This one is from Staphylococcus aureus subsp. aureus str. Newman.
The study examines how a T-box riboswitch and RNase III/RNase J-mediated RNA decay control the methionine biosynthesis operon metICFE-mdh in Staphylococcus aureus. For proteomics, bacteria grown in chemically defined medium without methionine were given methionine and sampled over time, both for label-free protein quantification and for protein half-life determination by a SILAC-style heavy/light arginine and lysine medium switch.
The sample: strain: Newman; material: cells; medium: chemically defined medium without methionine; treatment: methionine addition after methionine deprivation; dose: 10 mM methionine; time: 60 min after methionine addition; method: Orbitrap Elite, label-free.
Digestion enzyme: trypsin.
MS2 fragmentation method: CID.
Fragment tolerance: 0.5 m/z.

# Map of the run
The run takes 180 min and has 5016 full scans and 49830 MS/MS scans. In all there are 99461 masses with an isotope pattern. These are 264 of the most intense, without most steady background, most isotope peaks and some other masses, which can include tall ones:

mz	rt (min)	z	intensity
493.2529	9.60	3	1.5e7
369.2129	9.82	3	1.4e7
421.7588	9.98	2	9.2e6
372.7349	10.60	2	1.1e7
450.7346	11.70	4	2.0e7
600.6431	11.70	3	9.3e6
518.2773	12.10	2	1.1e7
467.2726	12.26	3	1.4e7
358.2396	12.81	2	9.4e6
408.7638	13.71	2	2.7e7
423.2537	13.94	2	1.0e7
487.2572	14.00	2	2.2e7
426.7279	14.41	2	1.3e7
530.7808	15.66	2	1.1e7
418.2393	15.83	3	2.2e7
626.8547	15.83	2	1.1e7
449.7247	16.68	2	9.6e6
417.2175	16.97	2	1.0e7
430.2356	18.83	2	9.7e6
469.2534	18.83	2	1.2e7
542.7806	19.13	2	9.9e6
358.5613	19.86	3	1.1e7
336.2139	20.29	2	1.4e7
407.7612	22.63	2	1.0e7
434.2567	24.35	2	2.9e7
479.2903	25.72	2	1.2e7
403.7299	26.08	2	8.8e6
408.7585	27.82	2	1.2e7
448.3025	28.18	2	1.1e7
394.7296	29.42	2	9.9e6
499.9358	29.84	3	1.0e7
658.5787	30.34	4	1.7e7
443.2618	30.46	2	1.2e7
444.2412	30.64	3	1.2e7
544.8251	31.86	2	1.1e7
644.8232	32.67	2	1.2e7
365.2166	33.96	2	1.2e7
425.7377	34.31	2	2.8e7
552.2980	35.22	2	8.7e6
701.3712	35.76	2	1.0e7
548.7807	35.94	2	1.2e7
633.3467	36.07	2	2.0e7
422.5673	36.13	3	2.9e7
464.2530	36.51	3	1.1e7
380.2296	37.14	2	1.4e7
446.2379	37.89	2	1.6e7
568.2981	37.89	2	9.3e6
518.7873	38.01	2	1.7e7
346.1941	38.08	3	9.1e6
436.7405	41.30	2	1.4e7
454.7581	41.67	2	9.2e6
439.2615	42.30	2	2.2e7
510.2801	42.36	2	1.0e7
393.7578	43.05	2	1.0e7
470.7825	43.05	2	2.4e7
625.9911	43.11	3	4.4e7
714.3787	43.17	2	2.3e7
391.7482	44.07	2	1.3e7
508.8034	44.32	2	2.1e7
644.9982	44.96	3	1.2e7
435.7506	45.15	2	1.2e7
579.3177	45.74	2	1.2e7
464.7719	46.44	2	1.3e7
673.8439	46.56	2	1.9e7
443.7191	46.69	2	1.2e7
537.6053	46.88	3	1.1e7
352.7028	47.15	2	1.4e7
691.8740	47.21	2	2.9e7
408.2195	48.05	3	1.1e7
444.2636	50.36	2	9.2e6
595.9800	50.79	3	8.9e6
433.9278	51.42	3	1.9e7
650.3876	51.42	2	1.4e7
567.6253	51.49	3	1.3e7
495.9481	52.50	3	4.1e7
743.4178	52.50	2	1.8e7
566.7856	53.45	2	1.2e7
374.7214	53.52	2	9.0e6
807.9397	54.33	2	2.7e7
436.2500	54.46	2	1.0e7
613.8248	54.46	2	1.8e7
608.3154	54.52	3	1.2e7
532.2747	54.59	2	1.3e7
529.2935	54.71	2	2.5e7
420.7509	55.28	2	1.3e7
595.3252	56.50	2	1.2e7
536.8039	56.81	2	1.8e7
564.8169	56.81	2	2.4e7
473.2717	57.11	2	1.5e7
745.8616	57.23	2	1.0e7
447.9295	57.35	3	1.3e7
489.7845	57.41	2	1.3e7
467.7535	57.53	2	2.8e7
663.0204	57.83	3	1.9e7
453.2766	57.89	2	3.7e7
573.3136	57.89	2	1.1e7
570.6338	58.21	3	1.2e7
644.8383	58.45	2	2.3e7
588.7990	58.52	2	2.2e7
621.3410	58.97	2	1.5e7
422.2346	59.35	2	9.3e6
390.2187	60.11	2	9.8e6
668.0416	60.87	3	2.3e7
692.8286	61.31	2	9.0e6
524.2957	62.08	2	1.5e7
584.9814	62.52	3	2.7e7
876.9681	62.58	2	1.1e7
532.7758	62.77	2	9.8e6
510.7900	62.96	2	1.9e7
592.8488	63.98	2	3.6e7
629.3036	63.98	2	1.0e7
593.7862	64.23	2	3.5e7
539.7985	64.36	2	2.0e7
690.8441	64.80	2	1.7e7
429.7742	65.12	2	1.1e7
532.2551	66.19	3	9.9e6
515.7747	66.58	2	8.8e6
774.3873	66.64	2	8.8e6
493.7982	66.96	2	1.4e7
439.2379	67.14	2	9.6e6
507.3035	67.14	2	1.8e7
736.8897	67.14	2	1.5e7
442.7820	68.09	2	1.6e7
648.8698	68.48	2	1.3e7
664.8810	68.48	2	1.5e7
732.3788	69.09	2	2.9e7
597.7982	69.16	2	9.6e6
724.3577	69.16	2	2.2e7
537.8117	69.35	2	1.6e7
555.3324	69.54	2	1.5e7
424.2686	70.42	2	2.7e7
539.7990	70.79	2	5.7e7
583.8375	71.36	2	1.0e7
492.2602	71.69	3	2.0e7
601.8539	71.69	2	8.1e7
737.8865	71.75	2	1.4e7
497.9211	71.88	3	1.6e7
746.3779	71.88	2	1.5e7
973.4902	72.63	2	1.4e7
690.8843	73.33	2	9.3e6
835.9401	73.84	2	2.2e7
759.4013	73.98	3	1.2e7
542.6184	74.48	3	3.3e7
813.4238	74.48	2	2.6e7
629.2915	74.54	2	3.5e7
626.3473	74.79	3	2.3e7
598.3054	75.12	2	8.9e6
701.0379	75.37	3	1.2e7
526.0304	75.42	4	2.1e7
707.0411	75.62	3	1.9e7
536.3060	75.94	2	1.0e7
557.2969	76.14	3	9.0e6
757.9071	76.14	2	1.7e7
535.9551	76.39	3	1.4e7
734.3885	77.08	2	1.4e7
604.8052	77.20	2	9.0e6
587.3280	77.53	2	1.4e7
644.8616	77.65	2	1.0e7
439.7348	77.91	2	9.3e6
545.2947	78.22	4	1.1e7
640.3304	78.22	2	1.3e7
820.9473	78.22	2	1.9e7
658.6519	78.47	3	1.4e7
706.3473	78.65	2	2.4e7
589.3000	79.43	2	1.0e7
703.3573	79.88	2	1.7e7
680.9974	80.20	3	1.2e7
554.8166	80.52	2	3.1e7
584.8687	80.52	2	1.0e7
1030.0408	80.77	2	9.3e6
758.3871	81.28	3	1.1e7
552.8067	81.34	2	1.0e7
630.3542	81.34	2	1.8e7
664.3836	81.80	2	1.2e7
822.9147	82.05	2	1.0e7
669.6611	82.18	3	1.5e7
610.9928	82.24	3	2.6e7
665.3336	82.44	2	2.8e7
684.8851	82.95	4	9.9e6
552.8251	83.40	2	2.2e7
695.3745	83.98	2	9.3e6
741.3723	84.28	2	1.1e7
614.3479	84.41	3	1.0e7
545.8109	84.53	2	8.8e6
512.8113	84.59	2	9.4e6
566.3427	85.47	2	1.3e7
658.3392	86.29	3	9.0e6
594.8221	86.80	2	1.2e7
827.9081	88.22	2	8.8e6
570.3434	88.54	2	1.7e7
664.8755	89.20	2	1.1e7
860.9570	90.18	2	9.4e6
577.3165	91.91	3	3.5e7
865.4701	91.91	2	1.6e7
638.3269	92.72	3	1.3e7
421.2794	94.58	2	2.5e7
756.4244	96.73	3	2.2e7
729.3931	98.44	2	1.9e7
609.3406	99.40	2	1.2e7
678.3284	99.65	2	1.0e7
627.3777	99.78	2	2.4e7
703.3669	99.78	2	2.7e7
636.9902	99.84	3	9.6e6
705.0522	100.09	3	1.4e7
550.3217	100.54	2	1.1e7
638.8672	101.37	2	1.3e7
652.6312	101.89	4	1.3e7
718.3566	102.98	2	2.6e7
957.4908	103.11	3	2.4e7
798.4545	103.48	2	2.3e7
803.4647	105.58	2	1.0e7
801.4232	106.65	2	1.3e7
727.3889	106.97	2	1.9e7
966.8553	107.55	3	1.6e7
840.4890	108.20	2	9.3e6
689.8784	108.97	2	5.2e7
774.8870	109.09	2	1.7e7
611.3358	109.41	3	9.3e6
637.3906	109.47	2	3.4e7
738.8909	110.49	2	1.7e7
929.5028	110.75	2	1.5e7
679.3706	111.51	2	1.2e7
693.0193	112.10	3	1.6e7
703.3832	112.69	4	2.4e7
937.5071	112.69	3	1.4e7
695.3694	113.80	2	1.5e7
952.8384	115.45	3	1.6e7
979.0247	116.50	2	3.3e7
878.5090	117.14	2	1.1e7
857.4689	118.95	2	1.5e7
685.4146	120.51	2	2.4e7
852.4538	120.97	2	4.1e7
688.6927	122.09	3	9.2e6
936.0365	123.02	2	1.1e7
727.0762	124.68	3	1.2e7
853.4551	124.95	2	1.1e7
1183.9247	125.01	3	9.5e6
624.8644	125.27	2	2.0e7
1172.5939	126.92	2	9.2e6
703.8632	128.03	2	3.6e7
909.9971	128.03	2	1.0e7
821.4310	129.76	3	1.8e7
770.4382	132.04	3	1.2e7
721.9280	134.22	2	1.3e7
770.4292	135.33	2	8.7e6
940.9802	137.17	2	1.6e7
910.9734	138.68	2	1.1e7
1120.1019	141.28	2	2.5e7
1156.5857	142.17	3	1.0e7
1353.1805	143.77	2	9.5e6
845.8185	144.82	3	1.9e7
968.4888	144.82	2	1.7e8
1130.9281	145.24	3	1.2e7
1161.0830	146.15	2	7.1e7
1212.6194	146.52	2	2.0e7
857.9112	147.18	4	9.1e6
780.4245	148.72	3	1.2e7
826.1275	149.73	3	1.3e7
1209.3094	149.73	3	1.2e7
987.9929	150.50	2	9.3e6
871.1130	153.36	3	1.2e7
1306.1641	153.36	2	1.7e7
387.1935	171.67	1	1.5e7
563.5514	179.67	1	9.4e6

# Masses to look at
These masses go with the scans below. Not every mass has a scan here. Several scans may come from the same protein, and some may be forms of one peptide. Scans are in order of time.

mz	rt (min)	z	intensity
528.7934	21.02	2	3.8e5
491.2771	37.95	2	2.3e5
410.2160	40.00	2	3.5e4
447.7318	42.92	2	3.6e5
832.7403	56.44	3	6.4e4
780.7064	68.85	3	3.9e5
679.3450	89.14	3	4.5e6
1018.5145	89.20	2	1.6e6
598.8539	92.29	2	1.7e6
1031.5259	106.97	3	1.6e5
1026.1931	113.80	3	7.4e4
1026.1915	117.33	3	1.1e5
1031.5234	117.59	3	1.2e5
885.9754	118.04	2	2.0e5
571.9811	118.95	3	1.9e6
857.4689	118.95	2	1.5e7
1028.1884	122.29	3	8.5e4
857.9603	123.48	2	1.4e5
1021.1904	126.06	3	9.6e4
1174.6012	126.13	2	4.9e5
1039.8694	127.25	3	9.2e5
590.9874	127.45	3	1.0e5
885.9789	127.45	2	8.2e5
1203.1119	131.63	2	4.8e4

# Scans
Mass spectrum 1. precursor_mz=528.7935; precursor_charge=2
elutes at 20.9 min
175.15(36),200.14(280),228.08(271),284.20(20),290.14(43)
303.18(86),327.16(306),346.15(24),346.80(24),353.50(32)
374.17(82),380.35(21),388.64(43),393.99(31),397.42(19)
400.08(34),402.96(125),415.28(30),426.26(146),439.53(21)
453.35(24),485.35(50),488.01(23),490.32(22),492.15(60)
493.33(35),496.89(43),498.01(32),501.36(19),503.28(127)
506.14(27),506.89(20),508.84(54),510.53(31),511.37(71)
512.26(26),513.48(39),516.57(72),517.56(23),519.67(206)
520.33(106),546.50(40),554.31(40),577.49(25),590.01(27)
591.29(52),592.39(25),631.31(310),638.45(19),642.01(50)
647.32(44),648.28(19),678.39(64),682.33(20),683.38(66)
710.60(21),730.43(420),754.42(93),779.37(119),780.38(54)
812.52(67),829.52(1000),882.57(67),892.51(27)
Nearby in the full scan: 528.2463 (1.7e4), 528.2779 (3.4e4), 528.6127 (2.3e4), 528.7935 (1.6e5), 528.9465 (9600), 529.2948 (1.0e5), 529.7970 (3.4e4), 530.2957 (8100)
Rank 1: [Carbamidomethyl]-AVVVQEAQR (confidence 70%)
Assignments: 829.52: y7, 730.43: y6, 631.31: y5, 327.16: b3, 200.14: a2, 228.08: b2, 519.67: precursor-H2O++, 426.26: b4, 503.28: y4, 754.42: b7, 303.18: y2, 374.17: y3, 812.52: y7-NH3, 882.57: b8, 683.38: b6, 485.35: y4-H2O, 554.31: b5, 175.15: y1, 415.28: y7++

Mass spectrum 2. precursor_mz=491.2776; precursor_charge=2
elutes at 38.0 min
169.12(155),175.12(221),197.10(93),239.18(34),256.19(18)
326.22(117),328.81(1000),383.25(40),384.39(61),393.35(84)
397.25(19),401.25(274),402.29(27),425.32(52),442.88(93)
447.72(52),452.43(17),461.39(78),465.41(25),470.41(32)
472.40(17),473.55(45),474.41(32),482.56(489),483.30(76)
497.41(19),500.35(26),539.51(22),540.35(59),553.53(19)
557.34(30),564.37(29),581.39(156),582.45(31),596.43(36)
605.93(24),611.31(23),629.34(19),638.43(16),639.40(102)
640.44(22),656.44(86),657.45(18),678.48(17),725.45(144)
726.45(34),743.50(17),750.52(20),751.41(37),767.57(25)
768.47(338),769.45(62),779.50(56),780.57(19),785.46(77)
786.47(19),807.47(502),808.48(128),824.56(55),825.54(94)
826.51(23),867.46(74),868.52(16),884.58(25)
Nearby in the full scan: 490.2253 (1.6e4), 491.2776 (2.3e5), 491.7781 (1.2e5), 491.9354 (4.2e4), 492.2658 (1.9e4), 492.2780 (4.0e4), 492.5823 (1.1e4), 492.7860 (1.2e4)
Rank 1: unknown

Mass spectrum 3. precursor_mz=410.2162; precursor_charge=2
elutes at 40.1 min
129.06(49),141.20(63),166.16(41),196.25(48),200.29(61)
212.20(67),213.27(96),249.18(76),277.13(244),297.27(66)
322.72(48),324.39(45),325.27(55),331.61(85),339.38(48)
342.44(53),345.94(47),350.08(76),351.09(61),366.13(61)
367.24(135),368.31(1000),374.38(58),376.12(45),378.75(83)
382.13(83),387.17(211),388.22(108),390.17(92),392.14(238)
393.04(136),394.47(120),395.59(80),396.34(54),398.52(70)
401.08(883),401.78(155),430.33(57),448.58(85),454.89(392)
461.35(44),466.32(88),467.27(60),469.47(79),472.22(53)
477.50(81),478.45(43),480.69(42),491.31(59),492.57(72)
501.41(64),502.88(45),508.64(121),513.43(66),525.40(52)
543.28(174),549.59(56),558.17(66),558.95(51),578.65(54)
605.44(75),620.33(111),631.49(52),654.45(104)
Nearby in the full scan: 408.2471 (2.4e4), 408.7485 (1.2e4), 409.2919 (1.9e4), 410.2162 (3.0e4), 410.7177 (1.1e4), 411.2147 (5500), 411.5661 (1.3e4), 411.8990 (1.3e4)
Rank 1: AKETLE[Dehydrated]F (confidence 85%)
Assignments: 401.08: precursor-H2O++, 277.13: y2, 543.28: b5, 620.33: y5, 654.45: b6, 390.17: y3, 200.29: b2, 491.31: y4, 430.33: b4, 525.40: b5-H2O, 166.16: y1

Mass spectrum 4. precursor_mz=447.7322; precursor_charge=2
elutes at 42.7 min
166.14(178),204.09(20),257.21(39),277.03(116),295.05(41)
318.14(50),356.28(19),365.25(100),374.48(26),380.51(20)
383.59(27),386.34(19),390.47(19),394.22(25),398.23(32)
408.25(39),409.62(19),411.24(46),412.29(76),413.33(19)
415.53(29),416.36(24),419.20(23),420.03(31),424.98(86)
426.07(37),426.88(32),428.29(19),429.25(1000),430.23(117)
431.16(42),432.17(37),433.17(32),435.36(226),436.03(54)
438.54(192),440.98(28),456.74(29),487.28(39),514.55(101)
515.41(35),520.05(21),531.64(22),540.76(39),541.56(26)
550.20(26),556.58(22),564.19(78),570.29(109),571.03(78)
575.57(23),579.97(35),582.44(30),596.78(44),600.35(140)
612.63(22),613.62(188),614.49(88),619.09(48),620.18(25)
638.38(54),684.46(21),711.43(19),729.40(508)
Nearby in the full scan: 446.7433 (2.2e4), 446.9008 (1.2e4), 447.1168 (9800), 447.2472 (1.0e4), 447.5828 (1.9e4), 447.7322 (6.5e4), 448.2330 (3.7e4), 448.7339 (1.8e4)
Rank 1: [Carbamidomethyl]-AKETLEF (confidence 55%) or AK[Carbamidomethyl]ETLEF (confidence 15%)
The site of the modification is ambiguous.
Assignments (best match): 729.40: b6, 438.54: precursor-H2O++, 166.14: y1, 600.35: b5, 365.25: b6++, 638.38: y5, 295.05: y2, 408.25: y3, 487.28: b4, 257.21: b2, 582.44: b5-H2O, 711.43: b6-H2O

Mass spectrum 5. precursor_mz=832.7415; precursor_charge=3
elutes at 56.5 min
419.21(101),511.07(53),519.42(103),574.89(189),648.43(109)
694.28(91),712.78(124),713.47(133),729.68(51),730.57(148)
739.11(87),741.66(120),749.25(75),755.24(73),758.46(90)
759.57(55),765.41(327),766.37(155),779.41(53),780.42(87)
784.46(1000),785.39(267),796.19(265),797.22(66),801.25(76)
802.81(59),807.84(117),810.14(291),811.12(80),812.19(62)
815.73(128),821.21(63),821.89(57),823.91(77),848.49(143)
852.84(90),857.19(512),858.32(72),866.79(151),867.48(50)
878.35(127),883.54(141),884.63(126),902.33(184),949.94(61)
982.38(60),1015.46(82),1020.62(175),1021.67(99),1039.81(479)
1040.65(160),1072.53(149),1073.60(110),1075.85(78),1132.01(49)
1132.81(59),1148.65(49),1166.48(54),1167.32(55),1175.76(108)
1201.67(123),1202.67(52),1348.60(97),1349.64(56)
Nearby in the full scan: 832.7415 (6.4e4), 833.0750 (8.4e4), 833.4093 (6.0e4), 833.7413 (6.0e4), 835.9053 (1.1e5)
Rank 1: RTQIVADVHQFEGHIAC[Carbamidomethyl]DANSK (confidence 70%) or RTQVIADVHQFEGHIAC[Carbamidomethyl]DANSK (confidence 25%)
More than one sequence is compatible with the scan.
Assignments (best match): 784.46: b7, 857.19: y15++, 1039.81: b18++, 765.41: y7, 810.14: b14++, 785.39: b7 isotope, 574.89: b10++, 902.33: b16++, 1020.62: b9, 766.37: y7 isotope, 866.79: b15++, 1072.53: y10, 883.54: b8, 878.35: y8, 712.78: b12++, 1201.67: y11, 741.66: b13++, 807.84: y14++, 1073.60: y10 isotope, 648.43: b11++, 1175.76: b21++, 419.21: y4, 1021.67: b9 isotope, 1348.60: y12, 694.28: y6, 739.11: y13++, 1015.46: y9, 949.94: y17++, 1349.64: y12 isotope, 1202.67: y11 isotope, 1148.65: b10, 1132.01: b20++

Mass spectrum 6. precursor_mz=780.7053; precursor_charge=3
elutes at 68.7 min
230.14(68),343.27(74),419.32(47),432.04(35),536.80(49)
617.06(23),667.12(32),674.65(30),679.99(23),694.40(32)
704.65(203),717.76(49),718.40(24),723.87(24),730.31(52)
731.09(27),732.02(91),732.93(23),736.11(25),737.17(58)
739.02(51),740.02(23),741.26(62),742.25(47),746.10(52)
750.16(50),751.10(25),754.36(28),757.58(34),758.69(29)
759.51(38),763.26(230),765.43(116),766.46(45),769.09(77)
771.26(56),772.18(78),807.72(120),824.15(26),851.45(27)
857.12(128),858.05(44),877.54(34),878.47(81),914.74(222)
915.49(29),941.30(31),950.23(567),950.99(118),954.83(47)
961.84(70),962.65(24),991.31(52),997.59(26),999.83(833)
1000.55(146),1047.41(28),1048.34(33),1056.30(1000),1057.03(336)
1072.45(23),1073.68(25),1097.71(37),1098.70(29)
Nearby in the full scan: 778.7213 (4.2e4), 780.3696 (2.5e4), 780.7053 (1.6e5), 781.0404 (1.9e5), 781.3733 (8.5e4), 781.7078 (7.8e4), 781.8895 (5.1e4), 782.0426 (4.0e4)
Rank 1: TQIVADVHQFEGHIAC[Carbamidomethyl]DANSK (confidence 98%)
Assignments: 1056.30: y19++, 999.83: y18++, 950.23: y17++, 914.74: y16++, 704.65: y19+++, 857.12: y15++, 807.72: y14++, 765.43: y7, 732.02: b13++, 878.47: y8, 343.27: b3, 230.14: b2, 739.02: y13++, 536.80: y10++, 419.32: y4, 766.46: y7 isotope, 1097.71: b20++, 694.40: y6, 824.15: b15++, 1072.45: y10

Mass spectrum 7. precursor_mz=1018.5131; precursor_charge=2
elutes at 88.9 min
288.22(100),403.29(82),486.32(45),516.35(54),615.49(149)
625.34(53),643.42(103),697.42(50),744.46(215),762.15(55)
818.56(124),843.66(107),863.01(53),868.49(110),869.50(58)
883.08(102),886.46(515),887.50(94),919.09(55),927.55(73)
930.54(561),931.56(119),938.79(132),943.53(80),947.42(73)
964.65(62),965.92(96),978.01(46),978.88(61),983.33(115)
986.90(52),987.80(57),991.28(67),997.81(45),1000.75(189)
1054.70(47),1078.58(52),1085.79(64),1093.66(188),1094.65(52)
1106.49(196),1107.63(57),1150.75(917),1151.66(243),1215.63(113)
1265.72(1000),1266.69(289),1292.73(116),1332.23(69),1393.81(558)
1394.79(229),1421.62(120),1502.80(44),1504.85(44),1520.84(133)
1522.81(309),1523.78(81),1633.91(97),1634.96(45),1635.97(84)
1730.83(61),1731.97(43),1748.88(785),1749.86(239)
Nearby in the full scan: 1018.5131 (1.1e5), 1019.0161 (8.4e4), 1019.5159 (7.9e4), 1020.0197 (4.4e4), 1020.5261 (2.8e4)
Rank 1: AAEELEKDGYSVEVIDLR (confidence 99%)
Assignments: 1265.72: y11, 1150.75: y10, 1748.88: b16, 930.54: y8, 1393.81: y12, 886.46: b8, 1522.81: y13, 1266.69: y11 isotope, 1151.66: y10 isotope, 1749.86: b16 isotope, 1394.79: y12 isotope, 744.46: y6, 1106.49: b10, 1093.66: y9, 615.49: y5, 1520.84: b14, 818.56: y14++, 1421.62: b13, 931.56: y8 isotope, 1292.73: b12, 983.33: y17++, 868.49: b8-H2O, 843.66: y7, 643.42: b6, 883.08: y15++, 288.22: y2, 1633.91: b15, 887.50: b8 isotope, 1635.97: y14, 403.29: y3, 1523.78: y13 isotope, 943.53: b9, 1730.83: b16-H2O, 1107.63: b10 isotope, 762.15: y13++, 516.35: y4, 625.34: b6-H2O, 1078.58: a10, 1094.65: y9 isotope, 697.42: y12++, 1634.96: b15 isotope, 486.32: a5, 1502.80: b14-H2O, 1504.85: y13-H2O

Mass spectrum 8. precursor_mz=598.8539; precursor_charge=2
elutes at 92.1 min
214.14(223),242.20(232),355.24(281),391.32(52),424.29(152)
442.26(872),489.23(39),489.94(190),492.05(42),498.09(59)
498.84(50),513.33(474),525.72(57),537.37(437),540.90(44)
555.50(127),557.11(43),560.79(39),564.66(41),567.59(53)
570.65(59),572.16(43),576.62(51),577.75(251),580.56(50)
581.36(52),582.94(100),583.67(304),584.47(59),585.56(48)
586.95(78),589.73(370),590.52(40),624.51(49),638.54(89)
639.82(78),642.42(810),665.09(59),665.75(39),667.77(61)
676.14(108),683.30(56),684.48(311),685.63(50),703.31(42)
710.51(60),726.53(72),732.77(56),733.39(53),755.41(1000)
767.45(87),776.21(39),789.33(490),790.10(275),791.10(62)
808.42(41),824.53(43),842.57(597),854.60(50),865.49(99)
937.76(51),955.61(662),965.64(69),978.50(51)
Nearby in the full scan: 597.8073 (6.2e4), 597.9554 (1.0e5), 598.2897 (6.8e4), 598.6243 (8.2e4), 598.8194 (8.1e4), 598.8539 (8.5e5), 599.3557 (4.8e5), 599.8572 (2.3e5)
Rank 1: [Carbamidomethyl]-AILSLEAPIGR (confidence 70%)
Assignments: 755.41: y7 or b7, 442.26: b4 or y4, 642.42: y6, 955.61: y9, 842.57: y8, 513.33: y5, 537.37: b5-H2O, 589.73: precursor-H2O++, 684.48: b6, 355.24: b3, 242.20: b2, 214.14: a2 or y2-H2O, 424.29: b4-H2O or y4-H2O, 555.50: b5, 965.64: b9, 685.63: b6 isotope

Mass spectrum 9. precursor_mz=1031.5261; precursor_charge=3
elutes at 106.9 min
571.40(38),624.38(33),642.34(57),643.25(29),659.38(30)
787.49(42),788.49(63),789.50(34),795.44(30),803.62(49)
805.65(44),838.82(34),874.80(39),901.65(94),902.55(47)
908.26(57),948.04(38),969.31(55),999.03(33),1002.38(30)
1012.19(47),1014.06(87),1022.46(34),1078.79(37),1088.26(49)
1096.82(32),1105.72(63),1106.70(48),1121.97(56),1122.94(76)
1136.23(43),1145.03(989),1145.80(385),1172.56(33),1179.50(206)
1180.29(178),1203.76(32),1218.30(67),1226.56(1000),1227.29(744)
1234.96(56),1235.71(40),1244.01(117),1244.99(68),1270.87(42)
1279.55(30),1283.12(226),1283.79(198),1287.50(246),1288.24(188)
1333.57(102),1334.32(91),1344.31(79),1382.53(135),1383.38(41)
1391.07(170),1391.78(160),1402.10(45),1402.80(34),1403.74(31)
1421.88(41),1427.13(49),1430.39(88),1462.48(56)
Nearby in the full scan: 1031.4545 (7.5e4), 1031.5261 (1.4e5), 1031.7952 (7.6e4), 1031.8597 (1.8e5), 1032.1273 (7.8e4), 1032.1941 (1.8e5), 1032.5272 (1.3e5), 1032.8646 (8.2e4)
Rank 1: VAAADTIYPFTQAENVW[Dioxidation]LPNKNDIIEK (confidence 35%)
Assignments: 1226.56: y20++, 1145.03: y19++, 1287.50: b23-H2O++ or b23-NH3++, 1283.12: y21++, 1391.07: y23++, 1333.57: y22++, 642.34: b7, 1012.19: b18++, 787.49: b8-H2O, 624.38: b7-H2O, 643.25: b7 isotope

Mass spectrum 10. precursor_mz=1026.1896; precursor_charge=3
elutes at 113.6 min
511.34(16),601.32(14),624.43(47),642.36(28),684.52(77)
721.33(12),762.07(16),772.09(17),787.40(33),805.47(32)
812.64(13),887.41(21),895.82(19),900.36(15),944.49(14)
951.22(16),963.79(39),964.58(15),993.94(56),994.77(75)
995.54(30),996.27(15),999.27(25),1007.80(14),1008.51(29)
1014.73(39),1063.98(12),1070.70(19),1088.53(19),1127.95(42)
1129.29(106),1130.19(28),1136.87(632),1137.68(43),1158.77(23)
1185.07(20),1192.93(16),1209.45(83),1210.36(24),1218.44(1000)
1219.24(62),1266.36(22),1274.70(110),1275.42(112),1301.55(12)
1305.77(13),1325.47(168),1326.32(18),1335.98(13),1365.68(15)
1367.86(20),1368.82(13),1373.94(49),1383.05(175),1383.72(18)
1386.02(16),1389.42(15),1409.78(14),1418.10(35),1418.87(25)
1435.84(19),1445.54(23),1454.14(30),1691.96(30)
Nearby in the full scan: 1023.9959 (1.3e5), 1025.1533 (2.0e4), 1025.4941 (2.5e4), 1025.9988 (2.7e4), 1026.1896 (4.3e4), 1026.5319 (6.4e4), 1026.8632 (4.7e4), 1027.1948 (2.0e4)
Rank 1: VAAADTIYPFTQAENVW[Oxidation]LPNKNDIIEK (confidence 65%) or VAAADTIYPFTQAENVWLP[Oxidation]NKNDIIEK (confidence 5%)
The site of the modification is ambiguous.
Assignments (best match): 1218.44: y20++, 1136.87: y19++, 1383.05: y23++, 1325.47: y22++, 1274.70: y21++, 1209.45: y20-H2O++ or y20-NH3++, 624.43: b7-H2O, 1014.73: y17++, 1418.10: y24++, 787.40: b8-H2O, 805.47: b8, 1691.96: b16, 642.36: b7, 1367.86: y11-H2O, 1368.82: y11-H2O isotope

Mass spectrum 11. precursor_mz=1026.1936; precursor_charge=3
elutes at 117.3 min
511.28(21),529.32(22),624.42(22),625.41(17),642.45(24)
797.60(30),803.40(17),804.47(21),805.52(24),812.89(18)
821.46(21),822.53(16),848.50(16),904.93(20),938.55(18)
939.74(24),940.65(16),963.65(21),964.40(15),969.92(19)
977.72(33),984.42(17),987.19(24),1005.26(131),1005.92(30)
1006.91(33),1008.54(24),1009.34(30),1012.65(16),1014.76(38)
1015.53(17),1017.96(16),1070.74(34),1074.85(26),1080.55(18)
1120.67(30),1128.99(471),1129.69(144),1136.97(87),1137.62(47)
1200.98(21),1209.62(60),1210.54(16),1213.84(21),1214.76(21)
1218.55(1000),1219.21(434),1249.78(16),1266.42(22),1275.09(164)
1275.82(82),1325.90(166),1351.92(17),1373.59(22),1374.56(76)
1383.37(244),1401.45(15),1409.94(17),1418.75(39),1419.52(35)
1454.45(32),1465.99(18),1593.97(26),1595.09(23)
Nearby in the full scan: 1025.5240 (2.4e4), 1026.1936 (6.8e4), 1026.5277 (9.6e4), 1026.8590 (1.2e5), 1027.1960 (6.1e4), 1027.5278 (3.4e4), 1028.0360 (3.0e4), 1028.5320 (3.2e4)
Rank 1: VAAADTIYPFTQAENVW[Oxidation]LPNKNDIIEK (confidence 25%) or VAAADTIYP[Oxidation]FTQAENVWLPNKNDIIEK (confidence 5%)
The site of the modification is ambiguous.
Assignments (best match): 1218.55: y20++, 1275.09: y21++, 1136.97: y19++, 1014.76: y17++, 1070.74: y9, 642.45: b7, 805.52: b8, 529.32: b6, 624.42: b7-H2O, 511.28: b6-H2O

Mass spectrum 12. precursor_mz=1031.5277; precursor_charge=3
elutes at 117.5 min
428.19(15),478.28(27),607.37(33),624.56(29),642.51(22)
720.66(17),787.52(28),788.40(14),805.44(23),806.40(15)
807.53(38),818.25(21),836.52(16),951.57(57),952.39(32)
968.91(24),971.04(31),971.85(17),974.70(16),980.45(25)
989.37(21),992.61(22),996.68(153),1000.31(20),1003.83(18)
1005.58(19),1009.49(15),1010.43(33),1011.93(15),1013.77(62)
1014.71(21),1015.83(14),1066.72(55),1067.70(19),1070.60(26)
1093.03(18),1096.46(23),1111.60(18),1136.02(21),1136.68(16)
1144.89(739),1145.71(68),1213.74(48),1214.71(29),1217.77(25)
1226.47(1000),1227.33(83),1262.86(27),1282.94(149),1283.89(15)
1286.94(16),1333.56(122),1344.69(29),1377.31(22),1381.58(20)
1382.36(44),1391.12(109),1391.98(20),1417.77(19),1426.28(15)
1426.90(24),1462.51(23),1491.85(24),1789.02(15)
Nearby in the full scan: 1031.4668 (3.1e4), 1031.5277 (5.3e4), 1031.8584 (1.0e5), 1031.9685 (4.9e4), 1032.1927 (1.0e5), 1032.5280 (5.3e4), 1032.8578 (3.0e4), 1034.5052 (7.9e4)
Rank 1: VAAADTIYPFTQAENVW[Dioxidation]LPNKNDIIEK (confidence 35%)
Assignments: 1226.47: y20++, 1144.89: y19++, 1282.94: y21++, 1333.56: y22++, 1391.12: y23++, 787.52: b8-H2O, 1070.60: y9, 805.44: b8, 806.40: b8 isotope, 788.40: b8-H2O isotope

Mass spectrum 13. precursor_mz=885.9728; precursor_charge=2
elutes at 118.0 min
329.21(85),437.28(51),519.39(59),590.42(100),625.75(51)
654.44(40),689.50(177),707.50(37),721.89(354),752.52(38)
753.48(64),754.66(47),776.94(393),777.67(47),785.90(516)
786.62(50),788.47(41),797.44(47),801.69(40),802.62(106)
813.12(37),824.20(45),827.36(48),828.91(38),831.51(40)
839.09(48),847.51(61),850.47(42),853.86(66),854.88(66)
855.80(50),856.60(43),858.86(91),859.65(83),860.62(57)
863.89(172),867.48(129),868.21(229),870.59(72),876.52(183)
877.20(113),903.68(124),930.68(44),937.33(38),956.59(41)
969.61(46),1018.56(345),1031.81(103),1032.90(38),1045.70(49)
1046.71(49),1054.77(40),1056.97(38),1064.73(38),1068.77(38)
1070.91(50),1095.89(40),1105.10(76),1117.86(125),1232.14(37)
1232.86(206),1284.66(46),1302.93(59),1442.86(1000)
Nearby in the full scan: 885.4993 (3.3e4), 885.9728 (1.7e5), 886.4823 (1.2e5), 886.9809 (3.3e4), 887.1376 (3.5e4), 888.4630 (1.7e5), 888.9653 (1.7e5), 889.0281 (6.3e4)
Rank 1: TVQPIDVDTIVASVE[Carbamidomethyl]K (confidence 35%)
Assignments: 1442.86: y13, 785.90: y14++, 776.94: y14-H2O++, 721.89: y13++, 1018.56: y9, 1232.86: y11, 689.50: y6, 1117.86: y10, 903.68: y8, 877.20: precursor-H2O++, 802.62: y7, 590.42: y5, 329.21: b3, 753.48: b7, 519.39: y4, 969.61: b9, 850.47: b8-H2O, 1054.77: a10, 654.44: b6, 1064.73: b10-H2O

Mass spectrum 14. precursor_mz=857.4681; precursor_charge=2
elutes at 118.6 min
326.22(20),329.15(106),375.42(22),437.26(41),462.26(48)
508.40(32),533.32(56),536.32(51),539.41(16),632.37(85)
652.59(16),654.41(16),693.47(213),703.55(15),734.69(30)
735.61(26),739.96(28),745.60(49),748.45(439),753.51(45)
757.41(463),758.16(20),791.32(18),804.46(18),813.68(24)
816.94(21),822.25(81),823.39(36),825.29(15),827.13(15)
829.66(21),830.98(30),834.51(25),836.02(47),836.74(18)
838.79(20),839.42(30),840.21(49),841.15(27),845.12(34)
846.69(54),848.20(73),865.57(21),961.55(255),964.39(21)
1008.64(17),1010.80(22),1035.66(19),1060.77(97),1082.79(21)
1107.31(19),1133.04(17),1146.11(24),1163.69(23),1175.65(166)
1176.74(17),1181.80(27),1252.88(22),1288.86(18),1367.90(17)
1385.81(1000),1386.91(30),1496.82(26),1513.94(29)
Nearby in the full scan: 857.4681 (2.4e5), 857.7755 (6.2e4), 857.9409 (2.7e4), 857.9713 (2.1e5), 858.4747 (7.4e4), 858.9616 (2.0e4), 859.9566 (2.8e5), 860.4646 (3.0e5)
Rank 1: TVQPIDVDTIVASVEK (confidence 99%)
Assignments: 1385.81: y13, 757.41: y14++, 748.45: y14-H2O++, 961.55: y9, 693.47: y13++, 1175.65: y11, 329.15: b3, 1060.77: y10, 632.37: y6, 533.32: y5, 745.60: y7, 462.26: y4, 753.51: b7, 1386.91: y13 isotope, 1513.94: y14, 1181.80: b11, 1496.82: y14-NH3, 1163.69: b11-H2O, 1176.74: y11 isotope, 654.41: b6

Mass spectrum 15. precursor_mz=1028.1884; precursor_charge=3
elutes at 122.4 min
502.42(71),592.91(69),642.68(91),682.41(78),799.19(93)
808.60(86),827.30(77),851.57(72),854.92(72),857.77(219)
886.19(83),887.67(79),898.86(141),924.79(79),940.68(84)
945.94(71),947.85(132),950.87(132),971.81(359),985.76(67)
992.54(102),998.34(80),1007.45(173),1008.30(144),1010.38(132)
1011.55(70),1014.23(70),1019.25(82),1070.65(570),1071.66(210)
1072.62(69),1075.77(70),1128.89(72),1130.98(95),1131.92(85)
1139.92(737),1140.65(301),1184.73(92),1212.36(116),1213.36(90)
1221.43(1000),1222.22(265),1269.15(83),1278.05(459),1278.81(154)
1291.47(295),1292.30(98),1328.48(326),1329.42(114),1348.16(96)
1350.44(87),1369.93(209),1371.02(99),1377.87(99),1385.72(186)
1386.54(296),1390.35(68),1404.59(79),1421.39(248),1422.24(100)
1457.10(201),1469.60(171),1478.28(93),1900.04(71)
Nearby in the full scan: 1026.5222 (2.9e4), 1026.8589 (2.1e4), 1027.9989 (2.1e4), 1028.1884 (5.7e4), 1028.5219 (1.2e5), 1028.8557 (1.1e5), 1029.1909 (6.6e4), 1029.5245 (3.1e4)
Rank 1: not identified

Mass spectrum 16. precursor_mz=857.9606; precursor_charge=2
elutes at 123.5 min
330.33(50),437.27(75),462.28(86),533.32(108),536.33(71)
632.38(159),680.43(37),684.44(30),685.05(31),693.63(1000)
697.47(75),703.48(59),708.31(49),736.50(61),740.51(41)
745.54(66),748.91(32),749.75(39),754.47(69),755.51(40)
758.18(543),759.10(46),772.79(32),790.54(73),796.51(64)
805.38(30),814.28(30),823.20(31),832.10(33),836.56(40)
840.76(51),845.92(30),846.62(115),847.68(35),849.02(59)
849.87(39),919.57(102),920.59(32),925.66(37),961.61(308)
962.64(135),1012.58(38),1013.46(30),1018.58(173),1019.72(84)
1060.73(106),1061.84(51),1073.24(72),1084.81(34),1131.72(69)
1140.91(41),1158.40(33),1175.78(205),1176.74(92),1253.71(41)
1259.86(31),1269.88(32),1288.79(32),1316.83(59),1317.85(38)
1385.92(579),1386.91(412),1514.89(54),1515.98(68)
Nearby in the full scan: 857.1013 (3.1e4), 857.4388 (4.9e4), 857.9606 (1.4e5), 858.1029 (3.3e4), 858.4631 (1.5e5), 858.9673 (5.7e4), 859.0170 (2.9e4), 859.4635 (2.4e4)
Compared with scan 14, this peptide measures about 0.98 Da heavier. The peaks in common include that scan's y5, y6, y7, y9, y10, y11, y13 and y13++.
Rank 1: TVQ[Deamidated]PIDVDTIVASVEK (confidence 99%)
Assignments: 693.63: y13++, 1385.92: y13, 758.18: y14++, 1386.91: y13 isotope, 961.61: y9, 1175.78: y11, 632.38: y6, 962.64: y9 isotope, 846.62: y8, 533.32: y5, 1060.73: y10, 1176.74: y11 isotope, 462.28: y4, 754.47: b7, 745.54: y7, 736.50: b7-H2O, 849.02: precursor-H2O++, 1514.89: y14, 1061.84: y10 isotope, 330.33: b3, 1253.71: b12, 755.51: b7 isotope, 847.68: y8 isotope, 1288.79: y12

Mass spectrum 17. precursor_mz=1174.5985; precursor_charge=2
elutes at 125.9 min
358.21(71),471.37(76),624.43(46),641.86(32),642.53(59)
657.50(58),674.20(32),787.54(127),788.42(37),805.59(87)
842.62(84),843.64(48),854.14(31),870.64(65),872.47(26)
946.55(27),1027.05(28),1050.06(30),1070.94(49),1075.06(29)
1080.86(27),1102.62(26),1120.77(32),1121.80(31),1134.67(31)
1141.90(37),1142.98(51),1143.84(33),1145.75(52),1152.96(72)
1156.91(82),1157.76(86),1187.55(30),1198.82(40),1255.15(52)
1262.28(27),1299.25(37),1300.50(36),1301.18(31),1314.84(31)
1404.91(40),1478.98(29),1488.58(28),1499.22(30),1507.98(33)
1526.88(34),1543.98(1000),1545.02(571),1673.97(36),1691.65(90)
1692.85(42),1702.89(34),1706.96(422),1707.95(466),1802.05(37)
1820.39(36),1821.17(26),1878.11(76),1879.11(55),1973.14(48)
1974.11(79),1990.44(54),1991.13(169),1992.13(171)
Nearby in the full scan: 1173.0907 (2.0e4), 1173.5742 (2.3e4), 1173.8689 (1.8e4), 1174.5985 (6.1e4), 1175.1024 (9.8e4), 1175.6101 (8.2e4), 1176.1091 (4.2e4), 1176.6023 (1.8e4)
Rank 1: VAAADTIYPFTQAENVWLPNK (confidence 99%)
Assignments: 1543.98: y13, 1545.02: y13 isotope, 1707.95: y14 isotope, 1706.96: y14, 1992.13: b18 isotope, 1991.13: b18, 787.54: b8-H2O, 1691.65: b16, 805.59: b8, 1974.11: b18-NH3, 1878.11: b17, 471.37: y4, 358.21: y3, 870.64: y7, 642.53: b7, 657.50: y5, 1879.11: b17 isotope, 1070.94: y9, 1973.14: b18-H2O, 624.43: b7-H2O, 1692.85: b16 isotope, 1198.82: y10, 1802.05: y15-H2O, 788.42: b8-H2O isotope, 1673.97: b16-H2O, 1526.88: y13-NH3, 854.14: y14++, 1478.98: b14

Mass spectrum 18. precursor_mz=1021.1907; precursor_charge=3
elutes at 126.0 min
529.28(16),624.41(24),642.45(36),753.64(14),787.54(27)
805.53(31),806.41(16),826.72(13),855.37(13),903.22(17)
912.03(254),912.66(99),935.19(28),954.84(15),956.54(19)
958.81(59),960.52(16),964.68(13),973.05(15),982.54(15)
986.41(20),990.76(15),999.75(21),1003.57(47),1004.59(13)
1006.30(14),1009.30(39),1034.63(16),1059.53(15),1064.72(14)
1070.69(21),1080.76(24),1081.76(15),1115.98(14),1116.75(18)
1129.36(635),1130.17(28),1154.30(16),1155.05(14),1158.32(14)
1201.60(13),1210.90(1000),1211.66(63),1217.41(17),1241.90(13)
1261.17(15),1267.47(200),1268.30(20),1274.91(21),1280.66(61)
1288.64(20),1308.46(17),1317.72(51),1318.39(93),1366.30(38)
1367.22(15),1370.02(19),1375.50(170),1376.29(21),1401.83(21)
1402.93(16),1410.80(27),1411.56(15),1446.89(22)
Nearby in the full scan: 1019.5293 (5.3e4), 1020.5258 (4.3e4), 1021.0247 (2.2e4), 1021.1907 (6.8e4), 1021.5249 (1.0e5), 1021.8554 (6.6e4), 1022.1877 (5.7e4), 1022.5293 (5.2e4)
Rank 1: VAAADTIYPFTQAEN[Deamidated]VWLPNKNDIIEK (confidence 45%) or VAAADTIYPFTQ[Deamidated]AENVWLPNKNDIIEK (confidence 30%) or VAAADTIYPFTQAENVWLPN[Deamidated]KNDIIEK (confidence 5%) or VAAADTIYPFTQAENVWLPNKN[Deamidated]DIIEK (confidence 5%)
The site of the modification is ambiguous.
Assignments (best match): 1210.90: y20++, 1129.36: y19++, 1267.47: y21++, 1375.50: y23++, 1280.66: b23++, 1317.72: y22++, 1366.30: y23-H2O++, 642.45: b7, 805.53: b8, 787.54: b8-H2O, 1410.80: y24++, 1080.76: y18++, 624.41: b7-H2O, 1401.83: y24-H2O++, 1070.69: y9, 806.41: b8 isotope

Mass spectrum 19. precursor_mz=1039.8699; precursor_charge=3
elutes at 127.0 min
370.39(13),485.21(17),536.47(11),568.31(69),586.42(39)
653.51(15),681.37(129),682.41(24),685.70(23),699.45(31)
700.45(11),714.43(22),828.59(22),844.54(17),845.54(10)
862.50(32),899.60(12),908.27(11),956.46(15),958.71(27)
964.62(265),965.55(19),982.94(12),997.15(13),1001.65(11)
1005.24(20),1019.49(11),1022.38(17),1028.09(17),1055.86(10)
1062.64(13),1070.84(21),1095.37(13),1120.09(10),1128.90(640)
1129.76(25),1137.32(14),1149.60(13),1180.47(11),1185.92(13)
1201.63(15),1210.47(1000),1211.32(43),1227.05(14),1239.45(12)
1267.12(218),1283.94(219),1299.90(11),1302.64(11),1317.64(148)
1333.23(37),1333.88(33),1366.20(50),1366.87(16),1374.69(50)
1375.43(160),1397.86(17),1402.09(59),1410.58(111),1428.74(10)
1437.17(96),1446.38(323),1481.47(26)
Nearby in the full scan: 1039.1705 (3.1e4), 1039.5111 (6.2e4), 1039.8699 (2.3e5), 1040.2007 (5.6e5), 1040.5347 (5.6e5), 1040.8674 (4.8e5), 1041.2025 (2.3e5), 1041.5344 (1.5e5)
Rank 1: [Carbamidomethyl]-VAAADTIYPFTQAENVWLPNKNDIIEK (confidence 35%)
Assignments: 1210.47: y20++, 1128.90: y19++, 964.62: y25+++, 1267.12: y21++, 1317.64: b12-H2O or y22++, 681.37: b7-H2O, 1410.58: y24++, 1437.17: y25-H2O++ or y25-NH3++, 568.31: b6-H2O, 1374.69: y23++, 586.42: b6, 862.50: b8, 699.45: b7, 1481.47: y26++, 682.41: b7-H2O isotope, 685.70: y11++, 714.43: y6-NH3, 700.45: b7 isotope

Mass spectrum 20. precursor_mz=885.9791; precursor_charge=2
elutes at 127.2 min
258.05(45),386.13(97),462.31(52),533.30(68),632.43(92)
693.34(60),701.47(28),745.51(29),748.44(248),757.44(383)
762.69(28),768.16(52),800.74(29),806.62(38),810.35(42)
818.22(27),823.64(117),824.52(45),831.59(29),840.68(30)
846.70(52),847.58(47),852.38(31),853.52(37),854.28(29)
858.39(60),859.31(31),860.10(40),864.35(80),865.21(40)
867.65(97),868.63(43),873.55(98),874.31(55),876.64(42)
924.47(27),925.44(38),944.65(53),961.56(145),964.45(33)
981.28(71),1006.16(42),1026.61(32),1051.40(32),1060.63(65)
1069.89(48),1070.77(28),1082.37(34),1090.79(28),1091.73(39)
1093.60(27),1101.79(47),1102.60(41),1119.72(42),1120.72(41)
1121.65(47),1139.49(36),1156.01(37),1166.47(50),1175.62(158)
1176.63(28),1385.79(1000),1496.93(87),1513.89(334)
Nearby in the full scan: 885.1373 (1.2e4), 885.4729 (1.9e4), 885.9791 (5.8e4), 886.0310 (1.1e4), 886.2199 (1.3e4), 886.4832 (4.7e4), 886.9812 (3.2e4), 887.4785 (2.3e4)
Compared with scan 14, the neutral mass is about 57.02 Da heavier. The peaks in common include scan 14's y6, y7, y9, y10, y11, y13, y14 and y14++. Moved by the same mass: that scan's b3 to 386.13, b7 to 810.35.
Rank 1: [Carbamidomethyl]-TVQPIDVDTIVASVEK (confidence 75%)
Assignments: 1385.79: y13, 757.44: y14++, 1513.89: y14, 748.44: y14-H2O++, 1175.62: y11, 961.56: y9, 386.13: b3, 632.43: y6, 1496.93: y14-NH3, 533.30: y5, 1060.63: y10, 462.31: y4, 1121.65: b10-H2O, 810.35: b7, 925.44: b8, 1139.49: b10, 1026.61: b9, 745.51: y7, 1176.63: y11 isotope

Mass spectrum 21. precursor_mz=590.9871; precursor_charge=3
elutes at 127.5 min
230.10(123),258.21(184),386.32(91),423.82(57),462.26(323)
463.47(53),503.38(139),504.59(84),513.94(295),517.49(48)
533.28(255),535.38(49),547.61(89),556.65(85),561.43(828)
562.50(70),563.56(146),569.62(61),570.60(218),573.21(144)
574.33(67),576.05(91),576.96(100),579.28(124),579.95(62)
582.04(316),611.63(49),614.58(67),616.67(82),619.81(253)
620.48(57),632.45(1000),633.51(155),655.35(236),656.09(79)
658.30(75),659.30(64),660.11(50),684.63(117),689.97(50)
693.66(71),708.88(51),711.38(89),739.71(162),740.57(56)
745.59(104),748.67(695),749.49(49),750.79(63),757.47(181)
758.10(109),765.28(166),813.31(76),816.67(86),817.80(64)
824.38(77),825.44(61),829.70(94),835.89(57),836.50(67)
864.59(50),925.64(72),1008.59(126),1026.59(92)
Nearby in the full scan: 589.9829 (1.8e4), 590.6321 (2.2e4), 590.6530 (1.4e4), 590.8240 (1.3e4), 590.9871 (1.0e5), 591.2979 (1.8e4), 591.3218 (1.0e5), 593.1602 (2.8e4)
Compared with scan 14, the neutral mass is about 57.02 Da heavier. The peaks in common include that scan's y4, y5, y6, y7, y13++ and y14++. Shifted by that mass: scan 14's b3 to 386.32, b6 to 711.38.
Rank 1: [Carbamidomethyl]-TVQPIDVDTIVASVEK (confidence 60%)
Assignments: 632.45: y6, 561.43: b10-H2O++, 748.67: b14++, 462.26: y4, 513.94: b9++, 533.28: y5, 619.81: b11++, 655.35: b12++, 570.60: b10++, 258.21: b2, 757.47: y14++, 739.71: b14-H2O++, 633.51: y6 isotope, 1008.59: b9-H2O, 579.28: b5-NH3 or y11-H2O++, 230.10: a2, 684.63: y13-H2O++, 745.59: y7, 1026.59: b9, 386.32: b3, 711.38: b6, 925.64: b8, 693.66: y13++, 423.82: y8++, 689.97: b13-H2O++

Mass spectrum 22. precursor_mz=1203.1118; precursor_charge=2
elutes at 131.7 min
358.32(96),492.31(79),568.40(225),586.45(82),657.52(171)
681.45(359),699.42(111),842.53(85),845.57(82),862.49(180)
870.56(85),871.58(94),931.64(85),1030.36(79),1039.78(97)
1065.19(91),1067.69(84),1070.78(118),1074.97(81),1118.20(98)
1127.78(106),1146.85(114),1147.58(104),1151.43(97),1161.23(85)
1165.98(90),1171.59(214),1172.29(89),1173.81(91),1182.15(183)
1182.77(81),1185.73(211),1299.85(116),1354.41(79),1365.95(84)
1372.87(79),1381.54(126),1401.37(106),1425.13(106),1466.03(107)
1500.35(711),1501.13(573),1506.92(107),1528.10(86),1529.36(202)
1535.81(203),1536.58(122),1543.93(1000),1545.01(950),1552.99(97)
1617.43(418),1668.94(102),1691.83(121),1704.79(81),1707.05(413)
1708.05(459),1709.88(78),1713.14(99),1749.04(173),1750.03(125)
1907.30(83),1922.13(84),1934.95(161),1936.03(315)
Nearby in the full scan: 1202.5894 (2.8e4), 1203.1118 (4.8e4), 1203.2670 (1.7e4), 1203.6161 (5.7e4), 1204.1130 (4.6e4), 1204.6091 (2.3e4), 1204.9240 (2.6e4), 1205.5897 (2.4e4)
Rank 1: [Carbamidomethyl]-VAAADTIYPFTQAENVWLPNK (confidence 30%)
Assignments: 1543.93: y13, 1545.01: y13 isotope, 1708.05: y14 isotope, 1707.05: y14, 681.45: b7-H2O, 568.40: b6-H2O, 1535.81: b14, 862.49: b8, 1749.04: b16, 657.52: y5, 1934.95: b17, 1750.03: b16 isotope, 1070.78: y9, 1299.85: y11, 699.42: b7, 358.32: y3, 870.56: y7, 931.64: a9, 586.45: b6

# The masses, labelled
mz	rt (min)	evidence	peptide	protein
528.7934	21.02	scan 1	[Carbamidomethyl]-AVVVQEAQR (uncertain)	pdhB, if the peptide is right
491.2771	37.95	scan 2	no label	-
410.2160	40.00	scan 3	AKETLE[Dehydrated]F	pdhB
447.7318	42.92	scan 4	[Carbamidomethyl]-AKETLEF (uncertain)	pdhB, if the peptide is right
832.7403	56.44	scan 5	RTQIVADVHQFEGHIAC[Carbamidomethyl]DANSK (uncertain)	Uncharacterized protein (A0A0H3K914), if the peptide is right
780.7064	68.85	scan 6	TQIVADVHQFEGHIAC[Carbamidomethyl]DANSK	Uncharacterized protein (A0A0H3K914)
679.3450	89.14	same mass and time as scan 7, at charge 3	AAEELEKDGYSVEVIDLR	pdhB
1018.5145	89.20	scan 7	AAEELEKDGYSVEVIDLR	pdhB
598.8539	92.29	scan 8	[Carbamidomethyl]-AILSLEAPIGR (uncertain)	pdhB, if the peptide is right
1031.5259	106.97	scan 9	VAAADTIYPFTQAENVW[Dioxidation]LPNKNDIIEK (only a guess)	pdhB, if the peptide is right
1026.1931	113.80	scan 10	VAAADTIYPFTQAENVW[Oxidation]LPNKNDIIEK (uncertain)	pdhB, if the peptide is right
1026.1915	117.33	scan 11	VAAADTIYPFTQAENVW[Oxidation]LPNKNDIIEK (only a guess)	pdhB, if the peptide is right
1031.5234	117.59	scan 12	VAAADTIYPFTQAENVW[Dioxidation]LPNKNDIIEK (only a guess)	pdhB, if the peptide is right
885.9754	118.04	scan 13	TVQPIDVDTIVASVE[Carbamidomethyl]K (only a guess)	pdhB, if the peptide is right
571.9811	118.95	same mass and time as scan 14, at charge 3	TVQPIDVDTIVASVEK	pdhB
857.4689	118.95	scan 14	TVQPIDVDTIVASVEK	pdhB
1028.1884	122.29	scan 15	no label	-
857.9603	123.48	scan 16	TVQ[Deamidated]PIDVDTIVASVEK	pdhB
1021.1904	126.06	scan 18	VAAADTIYPFTQAEN[Deamidated]VWLPNKNDIIEK (site uncertain)	pdhB
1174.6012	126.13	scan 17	VAAADTIYPFTQAENVWLPNK	pdhB
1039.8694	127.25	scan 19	[Carbamidomethyl]-VAAADTIYPFTQAENVWLPNKNDIIEK (only a guess)	pdhB, if the peptide is right
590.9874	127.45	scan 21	[Carbamidomethyl]-TVQPIDVDTIVASVEK (uncertain)	pdhB, if the peptide is right
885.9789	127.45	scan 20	[Carbamidomethyl]-TVQPIDVDTIVASVEK (uncertain)	pdhB, if the peptide is right
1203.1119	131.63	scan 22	[Carbamidomethyl]-VAAADTIYPFTQAENVWLPNK (only a guess)	pdhB, if the peptide is right

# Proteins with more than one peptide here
- Scans 3, 7, 14, 16, 17 and 18: 5 peptides of Pyruvate dehydrogenase E1 component subunit beta (pdhB, P0A0A3). These scans cover residues 220-253 and 292-325 of its 325 residues. Scans 1, 4, 8, 9, 10, 11, 12, 13, 19, 20, 21 and 22 may belong here too.